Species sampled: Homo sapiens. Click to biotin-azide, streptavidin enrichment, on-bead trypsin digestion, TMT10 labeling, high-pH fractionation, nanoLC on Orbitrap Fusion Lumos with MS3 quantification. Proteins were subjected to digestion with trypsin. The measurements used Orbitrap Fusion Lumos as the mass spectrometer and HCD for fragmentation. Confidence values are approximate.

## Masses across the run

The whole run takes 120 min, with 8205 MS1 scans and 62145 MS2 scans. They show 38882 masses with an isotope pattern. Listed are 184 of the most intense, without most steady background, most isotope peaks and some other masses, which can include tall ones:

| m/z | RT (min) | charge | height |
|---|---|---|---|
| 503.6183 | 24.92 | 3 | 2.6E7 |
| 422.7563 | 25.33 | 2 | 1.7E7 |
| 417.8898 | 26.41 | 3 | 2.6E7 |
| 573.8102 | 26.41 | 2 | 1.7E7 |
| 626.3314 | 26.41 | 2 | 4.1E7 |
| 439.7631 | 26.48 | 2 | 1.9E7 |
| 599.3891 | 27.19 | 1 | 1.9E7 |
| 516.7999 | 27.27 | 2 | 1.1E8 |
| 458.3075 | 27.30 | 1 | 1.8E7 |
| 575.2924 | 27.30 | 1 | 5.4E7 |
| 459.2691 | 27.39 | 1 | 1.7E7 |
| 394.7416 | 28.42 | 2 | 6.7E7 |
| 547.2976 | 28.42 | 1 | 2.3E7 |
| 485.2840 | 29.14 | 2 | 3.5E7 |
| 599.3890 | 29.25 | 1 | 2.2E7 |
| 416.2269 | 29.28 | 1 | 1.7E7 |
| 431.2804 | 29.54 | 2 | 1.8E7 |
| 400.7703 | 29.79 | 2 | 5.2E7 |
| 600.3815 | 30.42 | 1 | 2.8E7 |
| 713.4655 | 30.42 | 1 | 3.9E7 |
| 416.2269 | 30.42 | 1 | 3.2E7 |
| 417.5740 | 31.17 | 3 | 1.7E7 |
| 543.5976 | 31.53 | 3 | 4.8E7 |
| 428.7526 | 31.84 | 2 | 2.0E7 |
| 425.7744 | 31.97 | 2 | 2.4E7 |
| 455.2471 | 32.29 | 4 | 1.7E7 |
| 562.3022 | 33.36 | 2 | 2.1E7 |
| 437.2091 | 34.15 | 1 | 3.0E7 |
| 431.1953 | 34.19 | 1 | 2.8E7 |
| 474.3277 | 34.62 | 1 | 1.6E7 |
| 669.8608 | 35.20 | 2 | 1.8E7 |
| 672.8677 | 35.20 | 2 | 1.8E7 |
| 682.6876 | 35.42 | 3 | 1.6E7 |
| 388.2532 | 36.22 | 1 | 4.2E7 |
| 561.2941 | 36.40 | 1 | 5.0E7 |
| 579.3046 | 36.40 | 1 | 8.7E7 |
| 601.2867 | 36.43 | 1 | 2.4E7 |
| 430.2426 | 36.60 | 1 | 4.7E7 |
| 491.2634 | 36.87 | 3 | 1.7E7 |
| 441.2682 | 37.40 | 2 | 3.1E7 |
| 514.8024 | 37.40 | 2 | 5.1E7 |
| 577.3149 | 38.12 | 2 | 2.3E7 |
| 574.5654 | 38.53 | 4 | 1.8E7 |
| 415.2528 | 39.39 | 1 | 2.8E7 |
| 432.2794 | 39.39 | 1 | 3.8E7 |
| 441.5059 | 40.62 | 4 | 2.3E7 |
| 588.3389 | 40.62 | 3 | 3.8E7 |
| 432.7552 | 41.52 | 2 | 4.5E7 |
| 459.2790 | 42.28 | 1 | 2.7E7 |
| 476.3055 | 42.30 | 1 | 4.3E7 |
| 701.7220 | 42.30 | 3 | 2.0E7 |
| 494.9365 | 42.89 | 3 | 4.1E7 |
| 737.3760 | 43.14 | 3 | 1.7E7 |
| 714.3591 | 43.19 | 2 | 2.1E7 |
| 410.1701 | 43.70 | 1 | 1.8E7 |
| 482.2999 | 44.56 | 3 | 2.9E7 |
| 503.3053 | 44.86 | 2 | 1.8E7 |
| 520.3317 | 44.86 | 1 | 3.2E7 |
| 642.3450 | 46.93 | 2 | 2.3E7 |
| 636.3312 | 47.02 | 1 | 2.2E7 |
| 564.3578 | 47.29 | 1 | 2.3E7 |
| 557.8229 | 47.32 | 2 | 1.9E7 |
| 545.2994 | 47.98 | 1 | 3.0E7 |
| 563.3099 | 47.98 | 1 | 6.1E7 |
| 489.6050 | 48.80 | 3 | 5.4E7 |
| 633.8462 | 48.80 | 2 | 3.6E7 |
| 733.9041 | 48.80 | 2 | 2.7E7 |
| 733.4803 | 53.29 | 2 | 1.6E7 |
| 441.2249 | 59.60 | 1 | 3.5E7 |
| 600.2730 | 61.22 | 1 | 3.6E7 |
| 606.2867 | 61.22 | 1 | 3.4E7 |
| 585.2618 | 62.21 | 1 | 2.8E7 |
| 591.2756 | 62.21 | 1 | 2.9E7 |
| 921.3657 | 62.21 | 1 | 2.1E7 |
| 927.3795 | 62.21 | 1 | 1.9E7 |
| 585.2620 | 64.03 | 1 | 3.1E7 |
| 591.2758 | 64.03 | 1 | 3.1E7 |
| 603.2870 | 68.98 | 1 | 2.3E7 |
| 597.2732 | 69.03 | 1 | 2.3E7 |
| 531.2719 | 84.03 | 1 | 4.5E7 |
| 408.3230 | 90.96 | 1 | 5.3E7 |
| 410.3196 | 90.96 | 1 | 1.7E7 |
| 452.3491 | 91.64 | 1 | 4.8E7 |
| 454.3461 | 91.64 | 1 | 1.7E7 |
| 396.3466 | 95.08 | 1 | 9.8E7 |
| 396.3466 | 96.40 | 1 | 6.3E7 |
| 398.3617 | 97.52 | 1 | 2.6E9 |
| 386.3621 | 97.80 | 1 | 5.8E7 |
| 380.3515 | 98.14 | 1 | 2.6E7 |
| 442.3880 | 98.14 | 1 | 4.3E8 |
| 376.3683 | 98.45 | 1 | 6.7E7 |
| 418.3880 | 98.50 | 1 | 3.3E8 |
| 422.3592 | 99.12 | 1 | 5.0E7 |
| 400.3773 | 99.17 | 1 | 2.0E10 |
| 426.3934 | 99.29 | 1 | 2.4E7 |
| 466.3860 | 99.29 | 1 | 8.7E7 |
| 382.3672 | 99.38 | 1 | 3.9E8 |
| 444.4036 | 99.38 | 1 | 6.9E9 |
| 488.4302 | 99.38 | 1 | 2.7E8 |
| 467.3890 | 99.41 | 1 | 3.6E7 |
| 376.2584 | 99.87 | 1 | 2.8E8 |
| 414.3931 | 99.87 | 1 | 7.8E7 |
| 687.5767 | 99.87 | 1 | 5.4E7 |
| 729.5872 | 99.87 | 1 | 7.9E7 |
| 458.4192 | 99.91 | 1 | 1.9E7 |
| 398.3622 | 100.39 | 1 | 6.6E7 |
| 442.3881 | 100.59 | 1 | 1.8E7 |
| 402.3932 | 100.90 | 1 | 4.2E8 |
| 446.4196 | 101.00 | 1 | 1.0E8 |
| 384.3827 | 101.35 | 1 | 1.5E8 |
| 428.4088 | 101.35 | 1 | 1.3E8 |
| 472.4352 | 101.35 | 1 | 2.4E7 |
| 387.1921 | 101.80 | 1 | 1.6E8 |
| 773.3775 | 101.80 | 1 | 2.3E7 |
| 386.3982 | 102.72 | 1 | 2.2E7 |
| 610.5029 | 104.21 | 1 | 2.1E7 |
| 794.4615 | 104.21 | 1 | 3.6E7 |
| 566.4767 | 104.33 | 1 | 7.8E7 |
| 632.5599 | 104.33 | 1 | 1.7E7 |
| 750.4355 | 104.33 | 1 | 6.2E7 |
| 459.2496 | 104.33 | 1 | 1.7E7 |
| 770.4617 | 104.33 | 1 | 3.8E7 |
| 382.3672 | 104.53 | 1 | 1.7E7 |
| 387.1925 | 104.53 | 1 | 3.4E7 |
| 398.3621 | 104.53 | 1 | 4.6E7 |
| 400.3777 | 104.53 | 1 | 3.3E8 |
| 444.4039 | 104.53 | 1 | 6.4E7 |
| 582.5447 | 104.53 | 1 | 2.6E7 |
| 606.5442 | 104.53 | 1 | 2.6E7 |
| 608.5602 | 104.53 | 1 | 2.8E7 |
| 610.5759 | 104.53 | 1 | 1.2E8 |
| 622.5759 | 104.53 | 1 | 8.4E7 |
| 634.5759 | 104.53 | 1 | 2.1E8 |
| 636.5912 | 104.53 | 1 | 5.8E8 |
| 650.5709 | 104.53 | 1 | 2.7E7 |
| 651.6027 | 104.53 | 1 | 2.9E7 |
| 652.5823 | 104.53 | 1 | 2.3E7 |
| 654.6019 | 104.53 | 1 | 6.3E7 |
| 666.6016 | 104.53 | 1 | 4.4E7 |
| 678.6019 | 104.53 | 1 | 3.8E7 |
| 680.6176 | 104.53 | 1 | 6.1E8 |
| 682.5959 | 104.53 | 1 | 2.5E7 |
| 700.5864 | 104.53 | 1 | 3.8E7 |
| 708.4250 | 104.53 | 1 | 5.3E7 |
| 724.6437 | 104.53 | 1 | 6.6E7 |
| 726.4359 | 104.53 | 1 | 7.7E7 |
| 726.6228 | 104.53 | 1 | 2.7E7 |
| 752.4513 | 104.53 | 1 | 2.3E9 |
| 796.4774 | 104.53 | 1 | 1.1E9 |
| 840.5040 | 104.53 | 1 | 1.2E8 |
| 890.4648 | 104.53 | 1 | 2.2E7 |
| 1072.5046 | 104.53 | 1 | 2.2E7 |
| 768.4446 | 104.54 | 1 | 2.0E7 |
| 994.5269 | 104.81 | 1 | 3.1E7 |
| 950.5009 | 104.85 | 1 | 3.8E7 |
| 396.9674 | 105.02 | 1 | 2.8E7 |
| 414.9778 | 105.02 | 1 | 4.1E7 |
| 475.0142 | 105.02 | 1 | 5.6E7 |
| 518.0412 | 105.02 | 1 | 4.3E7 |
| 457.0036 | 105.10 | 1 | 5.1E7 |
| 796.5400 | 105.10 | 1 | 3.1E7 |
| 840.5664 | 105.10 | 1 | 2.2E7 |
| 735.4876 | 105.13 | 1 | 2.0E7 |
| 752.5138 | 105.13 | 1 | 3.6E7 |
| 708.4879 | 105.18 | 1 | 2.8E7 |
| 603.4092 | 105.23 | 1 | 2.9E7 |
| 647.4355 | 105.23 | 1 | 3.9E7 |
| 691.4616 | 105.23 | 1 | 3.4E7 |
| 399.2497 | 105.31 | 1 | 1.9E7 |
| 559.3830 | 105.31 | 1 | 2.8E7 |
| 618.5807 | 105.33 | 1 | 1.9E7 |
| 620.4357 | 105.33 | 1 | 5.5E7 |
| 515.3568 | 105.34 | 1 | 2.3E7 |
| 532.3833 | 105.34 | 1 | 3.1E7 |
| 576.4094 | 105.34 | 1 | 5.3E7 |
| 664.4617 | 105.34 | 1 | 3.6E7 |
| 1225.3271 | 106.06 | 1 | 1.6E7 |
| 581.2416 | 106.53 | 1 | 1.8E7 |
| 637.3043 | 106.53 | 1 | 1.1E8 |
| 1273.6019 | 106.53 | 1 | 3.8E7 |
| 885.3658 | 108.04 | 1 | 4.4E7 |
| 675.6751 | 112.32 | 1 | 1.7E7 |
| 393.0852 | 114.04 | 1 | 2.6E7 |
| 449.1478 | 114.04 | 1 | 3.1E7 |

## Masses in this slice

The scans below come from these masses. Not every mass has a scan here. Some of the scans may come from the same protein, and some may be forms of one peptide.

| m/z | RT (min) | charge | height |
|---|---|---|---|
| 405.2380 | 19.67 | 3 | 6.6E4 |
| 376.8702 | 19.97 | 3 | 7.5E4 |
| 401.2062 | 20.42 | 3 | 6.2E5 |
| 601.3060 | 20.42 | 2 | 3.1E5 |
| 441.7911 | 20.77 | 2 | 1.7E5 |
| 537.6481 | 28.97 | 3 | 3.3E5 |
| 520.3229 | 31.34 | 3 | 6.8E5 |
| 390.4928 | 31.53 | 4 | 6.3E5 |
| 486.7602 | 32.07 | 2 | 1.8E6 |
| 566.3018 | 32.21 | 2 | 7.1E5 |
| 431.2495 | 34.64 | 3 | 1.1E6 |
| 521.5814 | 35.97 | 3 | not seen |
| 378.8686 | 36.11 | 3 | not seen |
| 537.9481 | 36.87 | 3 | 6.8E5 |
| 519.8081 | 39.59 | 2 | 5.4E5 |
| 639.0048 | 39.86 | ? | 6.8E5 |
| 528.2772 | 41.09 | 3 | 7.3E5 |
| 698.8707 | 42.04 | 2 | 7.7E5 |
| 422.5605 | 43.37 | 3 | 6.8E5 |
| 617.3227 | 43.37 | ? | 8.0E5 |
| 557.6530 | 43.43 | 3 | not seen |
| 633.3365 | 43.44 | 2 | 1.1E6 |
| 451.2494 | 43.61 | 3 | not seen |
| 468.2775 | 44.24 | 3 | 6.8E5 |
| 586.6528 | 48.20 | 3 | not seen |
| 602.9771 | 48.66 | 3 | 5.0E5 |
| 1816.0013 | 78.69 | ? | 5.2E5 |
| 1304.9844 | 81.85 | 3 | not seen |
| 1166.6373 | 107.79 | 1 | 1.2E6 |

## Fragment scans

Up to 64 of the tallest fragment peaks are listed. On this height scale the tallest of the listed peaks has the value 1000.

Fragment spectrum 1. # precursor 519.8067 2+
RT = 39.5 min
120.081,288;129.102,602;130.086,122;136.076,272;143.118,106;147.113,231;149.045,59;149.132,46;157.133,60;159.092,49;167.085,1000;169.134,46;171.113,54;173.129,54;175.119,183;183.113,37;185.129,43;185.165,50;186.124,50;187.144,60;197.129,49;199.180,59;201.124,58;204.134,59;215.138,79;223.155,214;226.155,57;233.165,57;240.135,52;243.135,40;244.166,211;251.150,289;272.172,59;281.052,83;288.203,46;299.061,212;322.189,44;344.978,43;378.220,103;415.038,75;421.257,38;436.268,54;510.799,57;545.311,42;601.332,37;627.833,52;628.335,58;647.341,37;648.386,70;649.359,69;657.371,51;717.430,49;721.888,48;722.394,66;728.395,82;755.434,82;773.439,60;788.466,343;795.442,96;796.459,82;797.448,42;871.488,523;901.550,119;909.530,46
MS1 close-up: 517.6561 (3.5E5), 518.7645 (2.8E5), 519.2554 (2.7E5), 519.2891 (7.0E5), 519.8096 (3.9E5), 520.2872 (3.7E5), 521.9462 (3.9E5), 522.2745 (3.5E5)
What it could be:
* HLAVLNFPK (99%)
Protein: Origin recognition complex subunit 5 (ORC5, O43913)
Ions assigned: y(1)-H2O+ (129.10), y(7)+ (788.47), b(2)+ (251.15), F immonium (120.08), y(1)+ (147.11), a(2)+ (223.16), y(2)+ (244.17), y(1)-NH3+ (130.09), y(8)+ (901.55), b(6)+ (648.39), prec-H2O++ (510.80), y(2)-H2O+ (226.16), y(6)+ (717.43), b(3)+ (322.19), b(4)+ (421.26), y(5)-NH3+ (601.33)

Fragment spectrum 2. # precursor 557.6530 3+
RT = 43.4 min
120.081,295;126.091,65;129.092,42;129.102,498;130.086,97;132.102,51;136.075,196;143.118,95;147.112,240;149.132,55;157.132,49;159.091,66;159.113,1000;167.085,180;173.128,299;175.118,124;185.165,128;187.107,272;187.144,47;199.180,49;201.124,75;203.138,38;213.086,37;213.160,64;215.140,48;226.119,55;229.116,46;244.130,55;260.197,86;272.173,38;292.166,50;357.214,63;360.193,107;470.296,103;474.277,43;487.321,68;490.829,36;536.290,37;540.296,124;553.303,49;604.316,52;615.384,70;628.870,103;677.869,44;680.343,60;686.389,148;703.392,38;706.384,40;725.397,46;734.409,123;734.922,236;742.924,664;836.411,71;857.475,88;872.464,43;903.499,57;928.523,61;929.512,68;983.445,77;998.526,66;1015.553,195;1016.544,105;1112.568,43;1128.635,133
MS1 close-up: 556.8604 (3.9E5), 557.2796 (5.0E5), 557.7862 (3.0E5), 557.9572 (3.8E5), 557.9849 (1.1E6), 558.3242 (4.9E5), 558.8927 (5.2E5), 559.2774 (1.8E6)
What it could be:
* SVLDKLSANQQNILK (99%)
Protein: Transmembrane protein 33 (TMEM33, P57088)
Ions assigned: a(2)+ (159.11), y(13)++ (742.92), y(1)-H2O+ (129.10), int. LS-CO (173.13), b(2)+ (187.11), y(1)+ (147.11), y(9)+ (1015.55), y(12)++ (686.39), y(10)+ (1128.64), int. VL-CO (185.17), y(13)-NH3++ (734.41), y(11)++ (628.87), y(4)-NH3+ (470.30), y(1)-NH3+ (130.09), y(7)+ (857.48), y(2)+ (260.20), int. LS (201.12), y(5)+ (615.38), y(4)+ (487.32), y(9)-NH3+ (998.53), int. VL (213.16), int. LDK (357.21), int. DK (244.13), y(3)++ (187.14), int. LD (229.12), y(12)-NH3++ (677.87), b(13)++ (706.38)

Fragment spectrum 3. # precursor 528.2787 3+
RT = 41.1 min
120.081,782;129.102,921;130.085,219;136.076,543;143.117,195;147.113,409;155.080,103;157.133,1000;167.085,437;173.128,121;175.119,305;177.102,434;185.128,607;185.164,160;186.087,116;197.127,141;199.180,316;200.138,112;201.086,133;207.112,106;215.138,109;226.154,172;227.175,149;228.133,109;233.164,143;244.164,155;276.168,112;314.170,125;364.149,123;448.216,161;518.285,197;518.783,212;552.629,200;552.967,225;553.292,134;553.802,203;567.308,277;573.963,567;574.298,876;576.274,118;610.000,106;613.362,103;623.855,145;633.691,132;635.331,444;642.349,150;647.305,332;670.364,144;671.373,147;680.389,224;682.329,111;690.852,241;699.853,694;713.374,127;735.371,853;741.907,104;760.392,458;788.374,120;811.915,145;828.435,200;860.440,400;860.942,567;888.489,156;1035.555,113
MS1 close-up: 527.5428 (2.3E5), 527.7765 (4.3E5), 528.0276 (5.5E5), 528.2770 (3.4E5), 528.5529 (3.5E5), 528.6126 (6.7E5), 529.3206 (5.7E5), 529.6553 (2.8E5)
What it could be:
* IAEYAFKLAQESGR (99%)
Protein: Isocitrate dehydrogenase [NAD] subunit gamma, mitochondrial (IDH3G, P51553)
Ions assigned: a(2)+ (157.13), y(13)++ (735.37), F immonium (120.08), y(12)++ (699.85), b(2)+ (185.13), Y immonium (136.08), y(7)+ (760.39), y(11)++ (635.33), y(6)+ (647.31), y(1)+ (175.12), y(12)-H2O++ (690.85), y(9)++ 13C (518.78), y(10)++ (553.80), y(9)++ (518.29), y(4)+ (448.22), y(8)+ (888.49), int. AE (201.09), b(3)+ (314.17), int. AEY (364.15), y(5)+ (576.27), y(9)+ (1035.56), int. FK (276.17)

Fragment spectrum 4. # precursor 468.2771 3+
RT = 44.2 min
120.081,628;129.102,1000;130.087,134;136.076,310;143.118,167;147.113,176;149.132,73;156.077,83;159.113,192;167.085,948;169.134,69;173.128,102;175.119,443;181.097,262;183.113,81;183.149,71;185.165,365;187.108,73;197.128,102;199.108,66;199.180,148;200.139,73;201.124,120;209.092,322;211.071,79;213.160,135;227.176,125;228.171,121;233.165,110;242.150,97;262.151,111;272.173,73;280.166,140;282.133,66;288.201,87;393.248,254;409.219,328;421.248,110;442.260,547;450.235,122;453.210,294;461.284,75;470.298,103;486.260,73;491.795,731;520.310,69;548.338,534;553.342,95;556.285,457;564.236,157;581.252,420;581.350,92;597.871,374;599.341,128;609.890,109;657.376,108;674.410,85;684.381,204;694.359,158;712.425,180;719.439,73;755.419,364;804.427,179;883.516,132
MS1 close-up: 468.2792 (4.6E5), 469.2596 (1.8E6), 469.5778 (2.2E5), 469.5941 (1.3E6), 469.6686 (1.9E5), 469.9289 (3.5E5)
What it could be:
* (-17.03)-QPVIVKAKFFSR (99%)
Protein: Large ribosomal subunit protein uL15 (RPL27A, P46776)
Ions assigned: y(8)++ (491.80), F immonium (120.08), y(7)++ (442.26), y(9)++ (548.34), y(4)+ (556.29), y(1)+ (175.12), y(10)++ (597.87), int. VI-CO (185.17), y(6)+ (755.42), y(3)+ (409.22), b(2)+ (209.09), a(2)+ (181.10), a(4)+ (393.25), y(5)+ (684.38), a(3)+ (280.17), int. VI (213.16), y(7)+ (883.52), int. VK (228.17), y(2)+ (262.15), b(4)+ (421.25), int. PV (197.13), int. KA (200.14), b(7)+ (719.44), b(5)+ (520.31), int. PV-CO (169.13)

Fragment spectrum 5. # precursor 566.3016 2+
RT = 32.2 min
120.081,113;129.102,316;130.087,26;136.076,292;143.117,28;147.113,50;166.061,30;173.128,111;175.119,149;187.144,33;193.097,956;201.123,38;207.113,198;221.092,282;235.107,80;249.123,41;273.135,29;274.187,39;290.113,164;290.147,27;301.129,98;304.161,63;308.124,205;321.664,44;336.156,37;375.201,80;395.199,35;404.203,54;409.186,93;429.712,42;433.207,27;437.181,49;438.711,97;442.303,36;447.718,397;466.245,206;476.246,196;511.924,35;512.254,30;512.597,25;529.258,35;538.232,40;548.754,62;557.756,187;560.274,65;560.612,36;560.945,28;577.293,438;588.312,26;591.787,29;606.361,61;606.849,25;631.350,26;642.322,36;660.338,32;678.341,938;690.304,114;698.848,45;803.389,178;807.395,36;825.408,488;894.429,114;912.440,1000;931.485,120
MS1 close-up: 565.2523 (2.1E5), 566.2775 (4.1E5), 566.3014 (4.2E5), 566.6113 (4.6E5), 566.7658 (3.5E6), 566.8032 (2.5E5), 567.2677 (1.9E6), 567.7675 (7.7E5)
What it could be:
* SIKLQEEER (75%)
* another sequence or form (25%)
Protein: Small ribosomal subunit protein eS17 (RPS17, P08708), if the peptide is right
Ions assigned: y(7)++ (466.25), y(6)+ (803.39), y(1)+ (175.12), y(7)+ (931.49), y(5)+ (690.30), a(2)+ (173.13), y(2)+ (304.16), b(2)+ (201.12), b(4)+ (442.30), y(3)+ (433.21)

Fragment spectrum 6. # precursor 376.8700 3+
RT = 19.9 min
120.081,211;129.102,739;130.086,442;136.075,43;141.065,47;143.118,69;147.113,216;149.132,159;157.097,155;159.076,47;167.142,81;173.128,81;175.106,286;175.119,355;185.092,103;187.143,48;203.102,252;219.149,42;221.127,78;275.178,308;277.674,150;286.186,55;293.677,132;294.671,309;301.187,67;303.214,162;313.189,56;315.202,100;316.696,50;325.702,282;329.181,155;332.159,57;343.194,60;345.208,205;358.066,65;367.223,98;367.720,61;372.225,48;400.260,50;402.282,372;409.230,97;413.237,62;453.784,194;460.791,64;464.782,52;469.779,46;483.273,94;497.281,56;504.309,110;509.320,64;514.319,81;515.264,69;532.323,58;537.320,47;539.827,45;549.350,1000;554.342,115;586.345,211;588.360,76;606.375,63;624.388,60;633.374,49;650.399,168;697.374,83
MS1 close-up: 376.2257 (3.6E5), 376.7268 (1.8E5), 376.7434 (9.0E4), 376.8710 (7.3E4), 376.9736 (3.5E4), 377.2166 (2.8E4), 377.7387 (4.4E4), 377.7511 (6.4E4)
What it could be:
* VGM(+15.99)KHYHLK (99%)
Protein: Large ribosomal subunit protein uL15 (RPL27A, P46776)
Ions assigned: a(2)+ (129.10), y(1)-NH3+ (130.09), y(1)+ (147.11), b(2)+ (157.10), y(5)+ (697.37), y(8)++ (515.26), y(6)++ (413.24), Y immonium (136.08)

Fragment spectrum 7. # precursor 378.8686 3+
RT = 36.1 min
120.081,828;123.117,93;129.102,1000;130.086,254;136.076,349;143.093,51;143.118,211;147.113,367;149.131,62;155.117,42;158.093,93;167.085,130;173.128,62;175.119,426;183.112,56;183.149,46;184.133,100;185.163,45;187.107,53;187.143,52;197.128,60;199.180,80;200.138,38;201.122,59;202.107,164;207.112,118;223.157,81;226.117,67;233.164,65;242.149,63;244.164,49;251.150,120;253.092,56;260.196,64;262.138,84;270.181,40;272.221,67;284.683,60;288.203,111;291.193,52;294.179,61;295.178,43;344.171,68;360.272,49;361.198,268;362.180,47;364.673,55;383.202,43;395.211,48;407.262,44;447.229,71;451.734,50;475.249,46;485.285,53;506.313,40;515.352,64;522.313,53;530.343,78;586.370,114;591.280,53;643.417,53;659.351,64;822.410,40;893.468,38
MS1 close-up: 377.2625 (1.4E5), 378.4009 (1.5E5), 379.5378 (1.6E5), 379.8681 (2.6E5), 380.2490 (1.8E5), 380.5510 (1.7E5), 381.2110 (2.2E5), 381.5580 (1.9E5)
What it could be:
* (+42.01)-AKAYDHLFK (99%)
Protein: Ras-related protein Rab-13 (RAB13, P51153)
Ions assigned: y(1)-H2O+ (129.10), F immonium (120.08), y(1)+ (147.11), Y immonium (136.08), y(1)-NH3+ (130.09), y(7)++ (447.23), y(5)+ (659.35), b(2)+ (242.15), y(2)+ (294.18), b(6)++ (364.67), b(5)+ (591.28), y(3)+ (407.26), b(3)-H2O+ (295.18), y(6)+ (822.41), y(7)+ (893.47)

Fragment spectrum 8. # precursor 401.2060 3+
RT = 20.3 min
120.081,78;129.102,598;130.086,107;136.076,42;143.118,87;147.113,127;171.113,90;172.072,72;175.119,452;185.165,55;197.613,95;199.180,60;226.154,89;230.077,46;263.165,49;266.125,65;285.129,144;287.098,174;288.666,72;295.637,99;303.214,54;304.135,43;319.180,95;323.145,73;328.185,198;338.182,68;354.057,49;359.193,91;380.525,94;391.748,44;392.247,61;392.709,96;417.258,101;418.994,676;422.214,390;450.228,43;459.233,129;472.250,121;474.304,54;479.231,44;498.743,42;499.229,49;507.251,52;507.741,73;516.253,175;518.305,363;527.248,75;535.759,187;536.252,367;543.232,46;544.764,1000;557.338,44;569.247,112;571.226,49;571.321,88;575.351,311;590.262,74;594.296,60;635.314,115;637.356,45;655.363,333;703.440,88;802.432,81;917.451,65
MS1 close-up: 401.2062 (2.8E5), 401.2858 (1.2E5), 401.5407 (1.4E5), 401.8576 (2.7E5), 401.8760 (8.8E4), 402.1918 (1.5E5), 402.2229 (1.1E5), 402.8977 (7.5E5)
What it could be:
* LGNDFHTNKR (99%)
Protein: Small ribosomal subunit protein eS17 (RPS17, P08708)
Ions assigned: y(9)++ (544.76), y(1)+ (175.12), y(9)-NH3++ (536.25), y(4)+ (518.31), y(5)+ (655.36), y(5)++ (328.19), y(9)-H2O++ (535.76), y(8)++ (516.25), int. GND (287.10), y(7)++ (459.23), y(3)+ (417.26), y(5)-H2O++ (319.18), b(2)+ (171.11), a(2)+ (143.12), y(6)+ (802.43), F immonium (120.08), y(8)-NH3++ (507.74), int. GN (172.07), y(7)+ (917.45), y(2)+ (303.21), y(8)-H2O++ (507.25), int. ND (230.08), y(5)-H2O+ (637.36), y(7)-H2O++ (450.23)

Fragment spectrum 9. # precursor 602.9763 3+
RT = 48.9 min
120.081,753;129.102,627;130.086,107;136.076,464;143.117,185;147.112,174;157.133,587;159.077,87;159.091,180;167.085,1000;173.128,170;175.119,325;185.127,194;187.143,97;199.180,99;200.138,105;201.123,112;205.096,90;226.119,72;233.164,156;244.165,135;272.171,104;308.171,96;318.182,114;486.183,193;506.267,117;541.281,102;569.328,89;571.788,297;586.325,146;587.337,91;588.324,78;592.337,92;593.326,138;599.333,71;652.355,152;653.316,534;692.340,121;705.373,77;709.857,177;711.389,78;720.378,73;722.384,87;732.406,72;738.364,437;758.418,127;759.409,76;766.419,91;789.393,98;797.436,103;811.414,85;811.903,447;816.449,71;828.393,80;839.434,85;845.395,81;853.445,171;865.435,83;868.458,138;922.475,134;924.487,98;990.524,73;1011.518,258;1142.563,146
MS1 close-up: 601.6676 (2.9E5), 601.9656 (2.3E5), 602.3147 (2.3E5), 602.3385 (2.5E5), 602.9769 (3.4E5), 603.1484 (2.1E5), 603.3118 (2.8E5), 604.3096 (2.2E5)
What it could be:
* ALFGLYMSASHIASNPK (99%)
Protein: ER membrane protein complex subunit 2 (EMC2, Q15006)
Ions assigned: F immonium (120.08), y(1)-H2O+ (129.10), a(2)+ (157.13), y(12)++ (653.32), Y immonium (136.08), y(15)++ (811.90), y(14)++ (738.36), y(11)++ (571.79), y(10)+ (1011.52), b(2)+ (185.13), y(13)++ (709.86), y(1)+ (147.11), y(8)+ (853.45), y(11)+ (1142.56), y(2)+ (244.17), y(10)++ (506.27), int. LFG (318.18), y(1)-NH3+ (130.09), y(9)+ (924.49), y(7)+ (766.42), int. FG (205.10), int. SA (159.08), b(8)-H2O+ (865.44)

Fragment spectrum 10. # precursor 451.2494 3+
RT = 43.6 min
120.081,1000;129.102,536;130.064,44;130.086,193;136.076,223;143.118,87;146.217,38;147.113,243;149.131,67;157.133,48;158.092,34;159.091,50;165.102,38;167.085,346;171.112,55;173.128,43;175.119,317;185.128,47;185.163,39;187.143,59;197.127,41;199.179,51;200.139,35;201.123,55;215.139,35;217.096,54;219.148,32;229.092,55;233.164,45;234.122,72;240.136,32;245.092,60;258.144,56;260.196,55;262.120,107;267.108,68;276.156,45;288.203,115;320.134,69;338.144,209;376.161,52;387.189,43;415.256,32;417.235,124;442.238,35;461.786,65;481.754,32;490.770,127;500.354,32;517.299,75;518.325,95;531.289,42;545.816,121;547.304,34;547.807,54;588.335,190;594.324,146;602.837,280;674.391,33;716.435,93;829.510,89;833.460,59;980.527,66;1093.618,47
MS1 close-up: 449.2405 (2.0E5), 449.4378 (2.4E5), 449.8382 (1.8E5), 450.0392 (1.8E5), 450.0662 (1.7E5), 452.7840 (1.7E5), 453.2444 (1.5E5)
What it could be:
* FNNFLKALQEK (99%)
Protein: X-ray repair cross-complementing protein 5 (XRCC5, P13010)
Ions assigned: F immonium (120.08), y(1)-H2O+ (129.10), y(10)++ (602.84), y(1)+ (147.11), y(1)-NH3+ (130.09), y(5)+ (588.34), y(9)++ (545.82), b(2)+ (262.12), y(6)+ (716.44), y(7)+ (829.51), y(4)+ (517.30), a(2)+ (234.12), b(2)-NH3+ (245.09), y(2)-H2O+ (258.14), int. NN (229.09), b(3)+ (376.16), int. AL-CO (157.13), int. AL (185.13), y(2)+ (276.16), y(3)-NH3+ (387.19), int. KA (200.14), y(7)++ (415.26)

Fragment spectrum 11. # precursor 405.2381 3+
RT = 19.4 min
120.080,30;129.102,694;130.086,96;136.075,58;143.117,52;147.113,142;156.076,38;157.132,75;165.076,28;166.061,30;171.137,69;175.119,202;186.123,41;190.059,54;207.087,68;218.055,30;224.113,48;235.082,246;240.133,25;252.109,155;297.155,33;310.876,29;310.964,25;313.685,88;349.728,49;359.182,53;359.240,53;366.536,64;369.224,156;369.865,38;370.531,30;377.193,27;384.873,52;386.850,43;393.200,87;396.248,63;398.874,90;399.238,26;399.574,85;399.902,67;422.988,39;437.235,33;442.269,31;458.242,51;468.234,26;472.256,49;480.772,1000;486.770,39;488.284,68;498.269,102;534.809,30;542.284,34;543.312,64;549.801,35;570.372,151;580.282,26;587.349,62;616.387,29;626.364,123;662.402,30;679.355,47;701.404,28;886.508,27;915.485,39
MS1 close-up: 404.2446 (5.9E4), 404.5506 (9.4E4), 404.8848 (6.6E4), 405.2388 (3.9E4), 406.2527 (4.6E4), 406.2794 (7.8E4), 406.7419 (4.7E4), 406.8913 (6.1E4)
What it could be:
* KAQGKNVEAIR (90%)
Protein: ER membrane protein complex subunit 2 (EMC2, Q15006)
Ions assigned: y(1)+ (175.12), y(4)+ (488.28), y(10)++ (543.31), y(5)+ (587.35), y(3)+ (359.24), y(6)+ (701.40), y(8)+ (886.51), prec-H2O+++ (399.24)

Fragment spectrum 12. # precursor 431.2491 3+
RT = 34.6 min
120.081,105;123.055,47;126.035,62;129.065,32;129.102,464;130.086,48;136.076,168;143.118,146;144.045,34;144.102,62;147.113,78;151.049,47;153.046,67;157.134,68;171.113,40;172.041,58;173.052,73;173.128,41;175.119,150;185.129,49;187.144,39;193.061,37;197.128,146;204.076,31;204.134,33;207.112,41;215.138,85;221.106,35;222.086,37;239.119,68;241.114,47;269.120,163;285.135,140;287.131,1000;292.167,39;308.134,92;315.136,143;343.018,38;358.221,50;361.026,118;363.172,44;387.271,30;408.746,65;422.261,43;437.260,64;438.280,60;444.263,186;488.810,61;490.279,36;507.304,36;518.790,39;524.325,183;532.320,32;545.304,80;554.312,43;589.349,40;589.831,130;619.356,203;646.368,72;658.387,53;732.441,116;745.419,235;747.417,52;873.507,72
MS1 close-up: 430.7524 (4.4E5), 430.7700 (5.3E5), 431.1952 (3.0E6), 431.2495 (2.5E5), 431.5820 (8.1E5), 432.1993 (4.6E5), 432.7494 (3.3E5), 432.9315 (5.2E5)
What it could be:
* IAAYKSILQER (99%)
Protein: X-ray repair cross-complementing protein 5 (XRCC5, P13010)
Ions assigned: y(2)-NH3+ (287.13), y(6)+ (745.42), Y immonium (136.08), y(1)+ (175.12), y(10)++ (589.83), y(4)+ (545.30), prec++ (646.37), y(7)+ (873.51), a(2)+ (157.13), y(7)++ (437.26), y(5)+ (658.39), b(2)+ (185.13), y(9)++ (554.31), y(8)++ (518.79)

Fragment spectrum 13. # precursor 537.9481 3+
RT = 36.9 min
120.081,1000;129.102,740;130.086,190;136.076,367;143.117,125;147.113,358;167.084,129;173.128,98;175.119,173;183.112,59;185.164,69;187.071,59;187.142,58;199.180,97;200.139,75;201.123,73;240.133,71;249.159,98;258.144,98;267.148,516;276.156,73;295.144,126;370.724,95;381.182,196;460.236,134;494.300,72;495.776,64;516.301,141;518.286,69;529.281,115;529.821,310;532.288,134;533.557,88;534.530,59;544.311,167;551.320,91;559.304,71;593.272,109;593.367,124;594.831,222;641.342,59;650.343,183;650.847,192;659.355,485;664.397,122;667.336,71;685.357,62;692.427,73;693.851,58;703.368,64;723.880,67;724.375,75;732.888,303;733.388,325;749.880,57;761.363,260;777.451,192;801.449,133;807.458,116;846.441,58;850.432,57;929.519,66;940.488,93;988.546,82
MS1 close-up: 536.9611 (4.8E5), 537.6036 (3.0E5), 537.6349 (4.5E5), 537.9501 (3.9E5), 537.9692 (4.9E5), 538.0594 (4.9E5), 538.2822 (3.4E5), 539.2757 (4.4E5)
What it could be:
* FFETSAKANINIEK (99%)
Protein: Ras-related protein Rab-10 (RAB10, P61026)
Ions assigned: F immonium (120.08), y(1)-H2O+ (129.10), a(2)+ (267.15), y(12)++ (659.36), y(1)+ (147.11), y(13)++ 13C (733.39), y(13)++ (732.89), y(11)++ (594.83), y(12)-NH3++ (650.85), y(1)-NH3+ (130.09), y(12)-H2O++ (650.34), y(10)++ (544.31), y(7)+ (801.45), b(2)+ (295.14), y(2)-H2O+ (258.14), int. AK (200.14), y(13)-H2O++ 13C (724.38), y(2)+ (276.16), y(13)-H2O++ (723.88)

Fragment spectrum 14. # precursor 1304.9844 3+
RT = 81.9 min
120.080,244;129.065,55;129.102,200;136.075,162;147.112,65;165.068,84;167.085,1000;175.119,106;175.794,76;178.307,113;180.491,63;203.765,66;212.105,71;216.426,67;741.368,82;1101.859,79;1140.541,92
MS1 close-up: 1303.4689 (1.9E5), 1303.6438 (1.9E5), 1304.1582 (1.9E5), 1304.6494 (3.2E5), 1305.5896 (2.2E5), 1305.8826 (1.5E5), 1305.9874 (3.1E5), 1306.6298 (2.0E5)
What it could be: no confident match

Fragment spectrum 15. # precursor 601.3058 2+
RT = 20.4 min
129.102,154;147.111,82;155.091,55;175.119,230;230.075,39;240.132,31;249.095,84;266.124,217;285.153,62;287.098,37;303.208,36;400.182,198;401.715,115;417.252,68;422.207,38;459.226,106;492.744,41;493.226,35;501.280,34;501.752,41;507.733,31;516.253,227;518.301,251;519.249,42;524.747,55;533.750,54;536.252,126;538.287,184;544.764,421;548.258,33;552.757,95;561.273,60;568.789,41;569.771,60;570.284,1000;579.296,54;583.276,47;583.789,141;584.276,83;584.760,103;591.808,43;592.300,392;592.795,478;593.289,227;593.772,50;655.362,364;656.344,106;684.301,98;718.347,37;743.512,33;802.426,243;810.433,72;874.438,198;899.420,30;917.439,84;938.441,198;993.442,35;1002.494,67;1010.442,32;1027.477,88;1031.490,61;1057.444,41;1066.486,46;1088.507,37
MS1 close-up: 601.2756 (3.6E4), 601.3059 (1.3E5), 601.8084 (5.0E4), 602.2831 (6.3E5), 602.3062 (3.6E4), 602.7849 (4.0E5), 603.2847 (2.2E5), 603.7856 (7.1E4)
Same neutral mass as scan 8, in a different charge state and at about the same time. Recurring here: that scan's y(3)+, y(4)+, y(5)+, y(6)+, y(7)+, y(7)++, y(8)++ and y(9)++.
What it could be:
* LGNDFHTNKR (99%)
Protein: Small ribosomal subunit protein eS17 (RPS17, P08708)
Ions assigned: prec-NH3++ (592.80), y(9)++ (544.76), prec-H2O++ (592.30), y(5)+ (655.36), y(4)+ (518.30), y(6)+ (802.43), y(1)+ (175.12), y(8)++ (516.25), b(4)+ (400.18), y(9)-NH3++ (536.25), y(6)++ (401.72), y(7)++ (459.23), b(6)+ (684.30), b(9)+ (1027.48), y(7)+ (917.44), y(3)+ (417.25), b(3)+ (285.15), y(8)+ (1031.49), int. ND (230.08), y(9)+ (1088.51), int. GND (287.10), y(2)+ (303.21), y(4)-NH3+ (501.28), b(9)-NH3+ (1010.44), y(8)-NH3++ (507.73)

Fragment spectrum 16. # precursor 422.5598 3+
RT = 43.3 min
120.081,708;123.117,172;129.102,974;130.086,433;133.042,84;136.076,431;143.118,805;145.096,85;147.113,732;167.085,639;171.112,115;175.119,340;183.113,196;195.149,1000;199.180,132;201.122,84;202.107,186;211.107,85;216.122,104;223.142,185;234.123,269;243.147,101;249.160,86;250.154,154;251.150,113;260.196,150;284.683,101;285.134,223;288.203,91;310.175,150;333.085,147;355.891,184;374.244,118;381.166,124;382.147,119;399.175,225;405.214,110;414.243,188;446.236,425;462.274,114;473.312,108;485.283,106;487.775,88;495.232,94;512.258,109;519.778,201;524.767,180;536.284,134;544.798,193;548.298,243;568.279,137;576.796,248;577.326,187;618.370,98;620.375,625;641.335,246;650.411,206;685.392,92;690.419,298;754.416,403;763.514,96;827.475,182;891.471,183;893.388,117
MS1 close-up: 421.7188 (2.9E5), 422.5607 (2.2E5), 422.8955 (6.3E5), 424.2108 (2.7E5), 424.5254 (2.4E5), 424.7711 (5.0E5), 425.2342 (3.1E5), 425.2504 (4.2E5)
What it could be:
* LNFHLYM(+15.99)ALK (99%)
Protein: Bystin (BYSL, Q13895)
Ions assigned: y(1)-H2O+ (129.10), y(1)+ (147.11), F immonium (120.08), y(1)-NH3+ (130.09), Y immonium (136.08), y(7)++ (446.24), y(6)+ (754.42), y(6)-CH4SO+ (690.42), y(9)++ (576.80), y(5)+ (641.34), int. NFH (399.18), y(8)++ (519.78), y(9)-CH4SO++ (544.80), y(7)-CH4SO++ (414.24), y(7)+ (891.47), y(7)-CH4SO+ (827.48), y(2)+ (260.20), y(9)-NH3++ (568.28), b(4)+ (512.26), b(4)-NH3+ (495.23), y(8)-CH4SO++ (487.78), b(2)-NH3+ (211.11)

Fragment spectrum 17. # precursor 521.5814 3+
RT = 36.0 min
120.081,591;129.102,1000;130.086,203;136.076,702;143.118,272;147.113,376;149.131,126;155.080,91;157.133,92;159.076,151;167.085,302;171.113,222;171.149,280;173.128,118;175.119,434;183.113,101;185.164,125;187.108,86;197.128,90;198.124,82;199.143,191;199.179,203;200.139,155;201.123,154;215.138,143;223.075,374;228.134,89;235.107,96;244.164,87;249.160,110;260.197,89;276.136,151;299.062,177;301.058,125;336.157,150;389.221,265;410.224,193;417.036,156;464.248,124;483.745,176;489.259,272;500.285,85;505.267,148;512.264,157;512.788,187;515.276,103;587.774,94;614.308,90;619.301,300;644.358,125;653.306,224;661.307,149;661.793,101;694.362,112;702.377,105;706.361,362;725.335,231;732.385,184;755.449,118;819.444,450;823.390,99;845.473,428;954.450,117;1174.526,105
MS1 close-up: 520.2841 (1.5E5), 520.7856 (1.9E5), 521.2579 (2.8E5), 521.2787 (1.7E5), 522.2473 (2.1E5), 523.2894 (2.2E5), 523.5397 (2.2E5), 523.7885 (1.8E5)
What it could be:
* IGAFGYMEC(+57.02)SAKTK (99%)
Protein: Transforming protein RhoA (RHOA, P61586)
Ions assigned: y(1)-H2O+ (129.10), Y immonium (136.08), F immonium (120.08), y(1)+ (147.11), a(2)+ (143.12), b(4)+ (389.22), y(13)++ (725.34), b(2)+ (171.11), y(1)-NH3+ (130.09), int. GAF (276.14), y(11)++ (661.31), y(8)+ (954.45), y(6)+ (694.36), y(10)+ (1174.53), y(7)+ (823.39), y(10)++ (587.77)

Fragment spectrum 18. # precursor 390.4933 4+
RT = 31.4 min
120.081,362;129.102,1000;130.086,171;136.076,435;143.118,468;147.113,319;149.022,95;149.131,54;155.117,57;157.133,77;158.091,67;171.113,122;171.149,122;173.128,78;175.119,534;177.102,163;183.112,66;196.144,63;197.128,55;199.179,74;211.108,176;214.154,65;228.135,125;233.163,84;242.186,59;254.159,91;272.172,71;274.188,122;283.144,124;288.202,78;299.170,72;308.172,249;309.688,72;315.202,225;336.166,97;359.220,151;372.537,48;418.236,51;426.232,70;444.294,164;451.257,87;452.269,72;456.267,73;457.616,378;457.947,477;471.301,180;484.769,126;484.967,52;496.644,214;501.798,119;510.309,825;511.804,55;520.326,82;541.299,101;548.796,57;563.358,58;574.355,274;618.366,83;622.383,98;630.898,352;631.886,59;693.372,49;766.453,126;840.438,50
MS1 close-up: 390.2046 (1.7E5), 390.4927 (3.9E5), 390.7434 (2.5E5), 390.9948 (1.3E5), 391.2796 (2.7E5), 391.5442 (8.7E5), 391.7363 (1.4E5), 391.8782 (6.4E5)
What it could be:
* AVQLKPRPPQGLVR (99%)
Protein: Mannosyl-oligosaccharide glucosidase (MOGS, Q13724)
Ions assigned: y(9)++ (510.31), y(1)+ (175.12), a(2)+ (143.12), y(11)++ (630.90), y(10)++ (574.36), y(13)+++ (496.64), y(4)+ (444.29), y(7)+ (766.45), y(2)+ (274.19), b(2)+ (171.11), y(9)-NH3++ (501.80), y(11)-NH3++ (622.38), prec+++ (520.33), b(3)+ (299.17), y(1)-NH3+ (158.09)

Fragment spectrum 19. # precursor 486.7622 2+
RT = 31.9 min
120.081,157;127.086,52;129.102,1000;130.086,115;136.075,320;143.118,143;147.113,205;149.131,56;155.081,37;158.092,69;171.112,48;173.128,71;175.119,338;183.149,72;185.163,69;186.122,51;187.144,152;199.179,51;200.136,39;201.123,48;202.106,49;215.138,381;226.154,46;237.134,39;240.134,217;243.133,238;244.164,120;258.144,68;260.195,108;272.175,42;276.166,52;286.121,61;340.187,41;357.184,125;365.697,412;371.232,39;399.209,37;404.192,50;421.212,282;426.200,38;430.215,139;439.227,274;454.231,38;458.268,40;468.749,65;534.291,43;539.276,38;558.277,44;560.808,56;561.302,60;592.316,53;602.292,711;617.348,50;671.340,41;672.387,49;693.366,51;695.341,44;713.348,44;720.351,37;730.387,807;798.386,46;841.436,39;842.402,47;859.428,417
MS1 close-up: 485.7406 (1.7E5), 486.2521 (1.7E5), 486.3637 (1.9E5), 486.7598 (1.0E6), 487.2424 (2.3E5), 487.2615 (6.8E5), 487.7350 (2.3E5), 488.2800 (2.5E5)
What it could be:
* IEKYYTR (99%)
Protein: Small ribosomal subunit protein eS17 (RPS17, P08708)
Ions assigned: y(5)+ (730.39), y(4)+ (602.29), y(6)+ (859.43), y(5)++ (365.70), a(2)+ (215.14), y(1)+ (175.12), Y immonium (136.08), y(3)+ (439.23), b(2)+ (243.13), int. EK-H2O (240.13), y(6)++ (430.22), y(5)-NH3++ (357.18), y(1)-NH3+ (158.09), int. EK (258.14), y(2)+ (276.17), y(6)-NH3+ (842.40), b(4)+ (534.29), b(3)+ (371.23)

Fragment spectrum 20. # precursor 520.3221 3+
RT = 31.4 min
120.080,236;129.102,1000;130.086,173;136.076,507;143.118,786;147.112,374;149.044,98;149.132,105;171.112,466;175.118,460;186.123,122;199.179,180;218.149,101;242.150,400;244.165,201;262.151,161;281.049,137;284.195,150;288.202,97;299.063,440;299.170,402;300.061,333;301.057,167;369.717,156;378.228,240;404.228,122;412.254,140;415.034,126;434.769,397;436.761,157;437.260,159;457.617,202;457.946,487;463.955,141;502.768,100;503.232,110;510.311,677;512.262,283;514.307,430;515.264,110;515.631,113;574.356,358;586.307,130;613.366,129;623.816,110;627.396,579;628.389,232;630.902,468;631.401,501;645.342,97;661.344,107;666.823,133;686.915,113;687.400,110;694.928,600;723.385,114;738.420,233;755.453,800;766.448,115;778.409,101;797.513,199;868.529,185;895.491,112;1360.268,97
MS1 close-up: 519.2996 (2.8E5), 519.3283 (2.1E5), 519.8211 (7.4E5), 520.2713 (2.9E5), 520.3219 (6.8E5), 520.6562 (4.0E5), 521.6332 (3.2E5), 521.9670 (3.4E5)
Same neutral mass as scan 18, in a different charge state and at about the same time. Shared peaks include that scan's b(2)+, b(3)+, y(1)+, y(7)+, y(9)++, y(10)++ and y(11)++.
What it could be:
* AVQLKPRPPQGLVR (90%)
Protein: Mannosyl-oligosaccharide glucosidase (MOGS, Q13724)
Ions assigned: a(2)+ (143.12), y(9)++ (510.31), y(12)++ (694.93), y(11)++ 13C (631.40), y(11)++ (630.90), b(2)+ (171.11), y(1)+ (175.12), b(3)+ (299.17), y(10)++ (574.36), b(4)+ (412.25), y(7)+ (766.45)

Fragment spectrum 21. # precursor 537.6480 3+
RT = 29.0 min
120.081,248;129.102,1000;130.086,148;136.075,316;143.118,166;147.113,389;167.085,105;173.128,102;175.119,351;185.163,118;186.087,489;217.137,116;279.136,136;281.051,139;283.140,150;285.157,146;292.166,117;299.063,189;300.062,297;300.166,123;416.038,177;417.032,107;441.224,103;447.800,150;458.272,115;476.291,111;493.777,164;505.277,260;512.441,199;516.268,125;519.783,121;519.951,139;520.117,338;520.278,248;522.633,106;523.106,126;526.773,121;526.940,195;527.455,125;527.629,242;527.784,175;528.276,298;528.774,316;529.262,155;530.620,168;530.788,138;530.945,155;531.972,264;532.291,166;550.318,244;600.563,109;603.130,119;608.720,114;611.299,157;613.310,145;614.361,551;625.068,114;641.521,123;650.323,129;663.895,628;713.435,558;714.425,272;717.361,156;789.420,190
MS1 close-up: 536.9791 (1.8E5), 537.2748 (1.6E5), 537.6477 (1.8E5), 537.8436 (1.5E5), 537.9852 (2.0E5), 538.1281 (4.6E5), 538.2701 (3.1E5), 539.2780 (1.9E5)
What it could be:
* GQVVKIIRPSETAGR (99%)
Protein: DNA-directed RNA polymerases I, II, and III subunit RPABC1 (POLR2E, P19388)
Ions assigned: y(12)++ (663.90), y(13)++ (713.44), y(11)++ (614.36), b(2)+ (186.09), y(1)+ (175.12), prec-NH3+++ (531.97), y(10)++ (550.32), y(9)++ (493.78), y(7)+ (717.36), b(8)++ (447.80), b(3)+ (285.16)

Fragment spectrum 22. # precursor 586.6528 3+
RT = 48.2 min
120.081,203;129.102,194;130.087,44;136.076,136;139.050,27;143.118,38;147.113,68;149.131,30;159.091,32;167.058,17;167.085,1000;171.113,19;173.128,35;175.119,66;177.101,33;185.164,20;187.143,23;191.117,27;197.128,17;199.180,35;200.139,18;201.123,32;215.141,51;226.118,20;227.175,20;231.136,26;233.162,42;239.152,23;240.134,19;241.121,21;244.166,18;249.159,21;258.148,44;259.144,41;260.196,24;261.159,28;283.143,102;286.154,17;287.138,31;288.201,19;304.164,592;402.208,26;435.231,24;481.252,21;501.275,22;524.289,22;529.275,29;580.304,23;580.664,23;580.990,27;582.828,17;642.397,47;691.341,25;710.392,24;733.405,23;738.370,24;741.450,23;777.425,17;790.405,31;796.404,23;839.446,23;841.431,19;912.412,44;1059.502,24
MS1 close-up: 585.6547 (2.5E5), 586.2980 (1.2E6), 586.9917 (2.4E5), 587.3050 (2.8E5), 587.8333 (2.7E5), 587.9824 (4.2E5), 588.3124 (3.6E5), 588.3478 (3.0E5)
What it could be: unidentified

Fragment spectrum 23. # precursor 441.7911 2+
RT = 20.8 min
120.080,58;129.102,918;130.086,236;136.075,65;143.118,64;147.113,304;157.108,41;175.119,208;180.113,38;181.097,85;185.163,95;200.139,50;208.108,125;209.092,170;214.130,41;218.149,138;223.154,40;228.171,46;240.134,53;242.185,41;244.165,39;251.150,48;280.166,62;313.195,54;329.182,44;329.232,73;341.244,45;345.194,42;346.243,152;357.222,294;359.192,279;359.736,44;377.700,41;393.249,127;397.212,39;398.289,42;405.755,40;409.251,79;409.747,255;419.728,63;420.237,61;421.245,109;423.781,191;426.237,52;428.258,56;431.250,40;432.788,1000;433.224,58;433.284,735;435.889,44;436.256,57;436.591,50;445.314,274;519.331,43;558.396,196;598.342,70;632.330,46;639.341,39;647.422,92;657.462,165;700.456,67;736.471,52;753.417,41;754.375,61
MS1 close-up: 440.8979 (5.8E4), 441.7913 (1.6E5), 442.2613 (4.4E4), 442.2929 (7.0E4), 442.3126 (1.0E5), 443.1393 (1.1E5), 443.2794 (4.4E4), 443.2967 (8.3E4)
What it could be:
* QPVIVKAK (99%)
Protein: Large ribosomal subunit protein uL15 (RPL27A, P46776)
Ions assigned: prec-H2O++ (432.79), y(1)-H2O+ (129.10), prec-NH3++ (433.28), y(1)+ (147.11), y(4)+ (445.31), y(1)-NH3+ (130.09), y(5)+ (558.40), b(2)-NH3+ (209.09), y(6)+ (657.46), y(3)+ (346.24), y(2)+ (218.15), b(2)-H2O+ (208.11), b(4)-NH3+ (421.25), b(6)-H2O+ (647.42), y(6)++ (329.23), b(7)+ (736.47), y(2)-H2O+ (200.14), int. VK (228.17), b(7)-H2O++ (359.74), b(5)-H2O+ (519.33)

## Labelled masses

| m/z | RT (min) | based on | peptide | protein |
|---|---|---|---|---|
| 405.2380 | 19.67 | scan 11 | KAQGKNVEAIR | EMC2 |
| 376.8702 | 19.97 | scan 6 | VGM(+15.99)KHYHLK | RPL27A |
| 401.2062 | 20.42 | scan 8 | LGNDFHTNKR | RPS17 |
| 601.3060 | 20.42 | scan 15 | LGNDFHTNKR | RPS17 |
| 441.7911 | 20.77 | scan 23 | QPVIVKAK | RPL27A |
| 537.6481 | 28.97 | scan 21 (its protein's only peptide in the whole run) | GQVVKIIRPSETAGR | POLR2E (rests on one peptide) |
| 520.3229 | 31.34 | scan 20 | AVQLKPRPPQGLVR | MOGS |
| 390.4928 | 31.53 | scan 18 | AVQLKPRPPQGLVR | MOGS |
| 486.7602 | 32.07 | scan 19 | IEKYYTR | RPS17 |
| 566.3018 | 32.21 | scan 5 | SIKLQEEER (uncertain) | RPS17, if the peptide is right |
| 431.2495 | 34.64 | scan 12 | IAAYKSILQER | XRCC5 |
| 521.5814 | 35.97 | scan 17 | IGAFGYMEC(+57.02)SAKTK | RHOA |
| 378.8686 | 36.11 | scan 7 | (+42.01)-AKAYDHLFK | RAB13 |
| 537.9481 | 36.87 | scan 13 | FFETSAKANINIEK | RAB10 |
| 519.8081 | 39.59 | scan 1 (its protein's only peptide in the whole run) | HLAVLNFPK | ORC5 (rests on one peptide) |
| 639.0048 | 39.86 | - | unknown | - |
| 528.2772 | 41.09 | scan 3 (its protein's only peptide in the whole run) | IAEYAFKLAQESGR | IDH3G (rests on one peptide) |
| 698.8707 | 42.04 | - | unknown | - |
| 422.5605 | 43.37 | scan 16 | LNFHLYM(+15.99)ALK | BYSL |
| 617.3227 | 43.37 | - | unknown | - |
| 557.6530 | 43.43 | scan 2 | SVLDKLSANQQNILK | TMEM33 |
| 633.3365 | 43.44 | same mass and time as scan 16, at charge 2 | LNFHLYM(+15.99)ALK | BYSL |
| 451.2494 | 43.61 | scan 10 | FNNFLKALQEK | XRCC5 |
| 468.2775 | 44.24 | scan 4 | (-17.03)-QPVIVKAKFFSR | RPL27A |
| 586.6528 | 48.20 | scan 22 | unknown | - |
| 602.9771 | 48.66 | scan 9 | ALFGLYMSASHIASNPK | EMC2 |
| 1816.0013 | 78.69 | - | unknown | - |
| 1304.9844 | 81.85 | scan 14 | unknown | - |
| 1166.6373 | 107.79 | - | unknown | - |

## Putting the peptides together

- Scans 4, 6 and 23: 3 peptides of Large ribosomal subunit protein uL15 (RPL27A, P46776). These scans cover residues 56-64 and 120-131 of its 148 residues.
- Scans 8, 15 and 19: 2 peptides of Small ribosomal subunit protein eS17 (RPS17, P08708). These scans cover residues 17-33 of its 135 residues. Scan 5 may belong here too.
- Scans 9 and 11: 2 peptides of ER membrane protein complex subunit 2 (EMC2, Q15006). These scans cover residues 132-142 and 228-244 of its 297 residues.
- Scans 10 and 12: 2 peptides of X-ray repair cross-complementing protein 5 (XRCC5, P13010). These scans cover residues 261-271 and 655-665 of its 732 residues.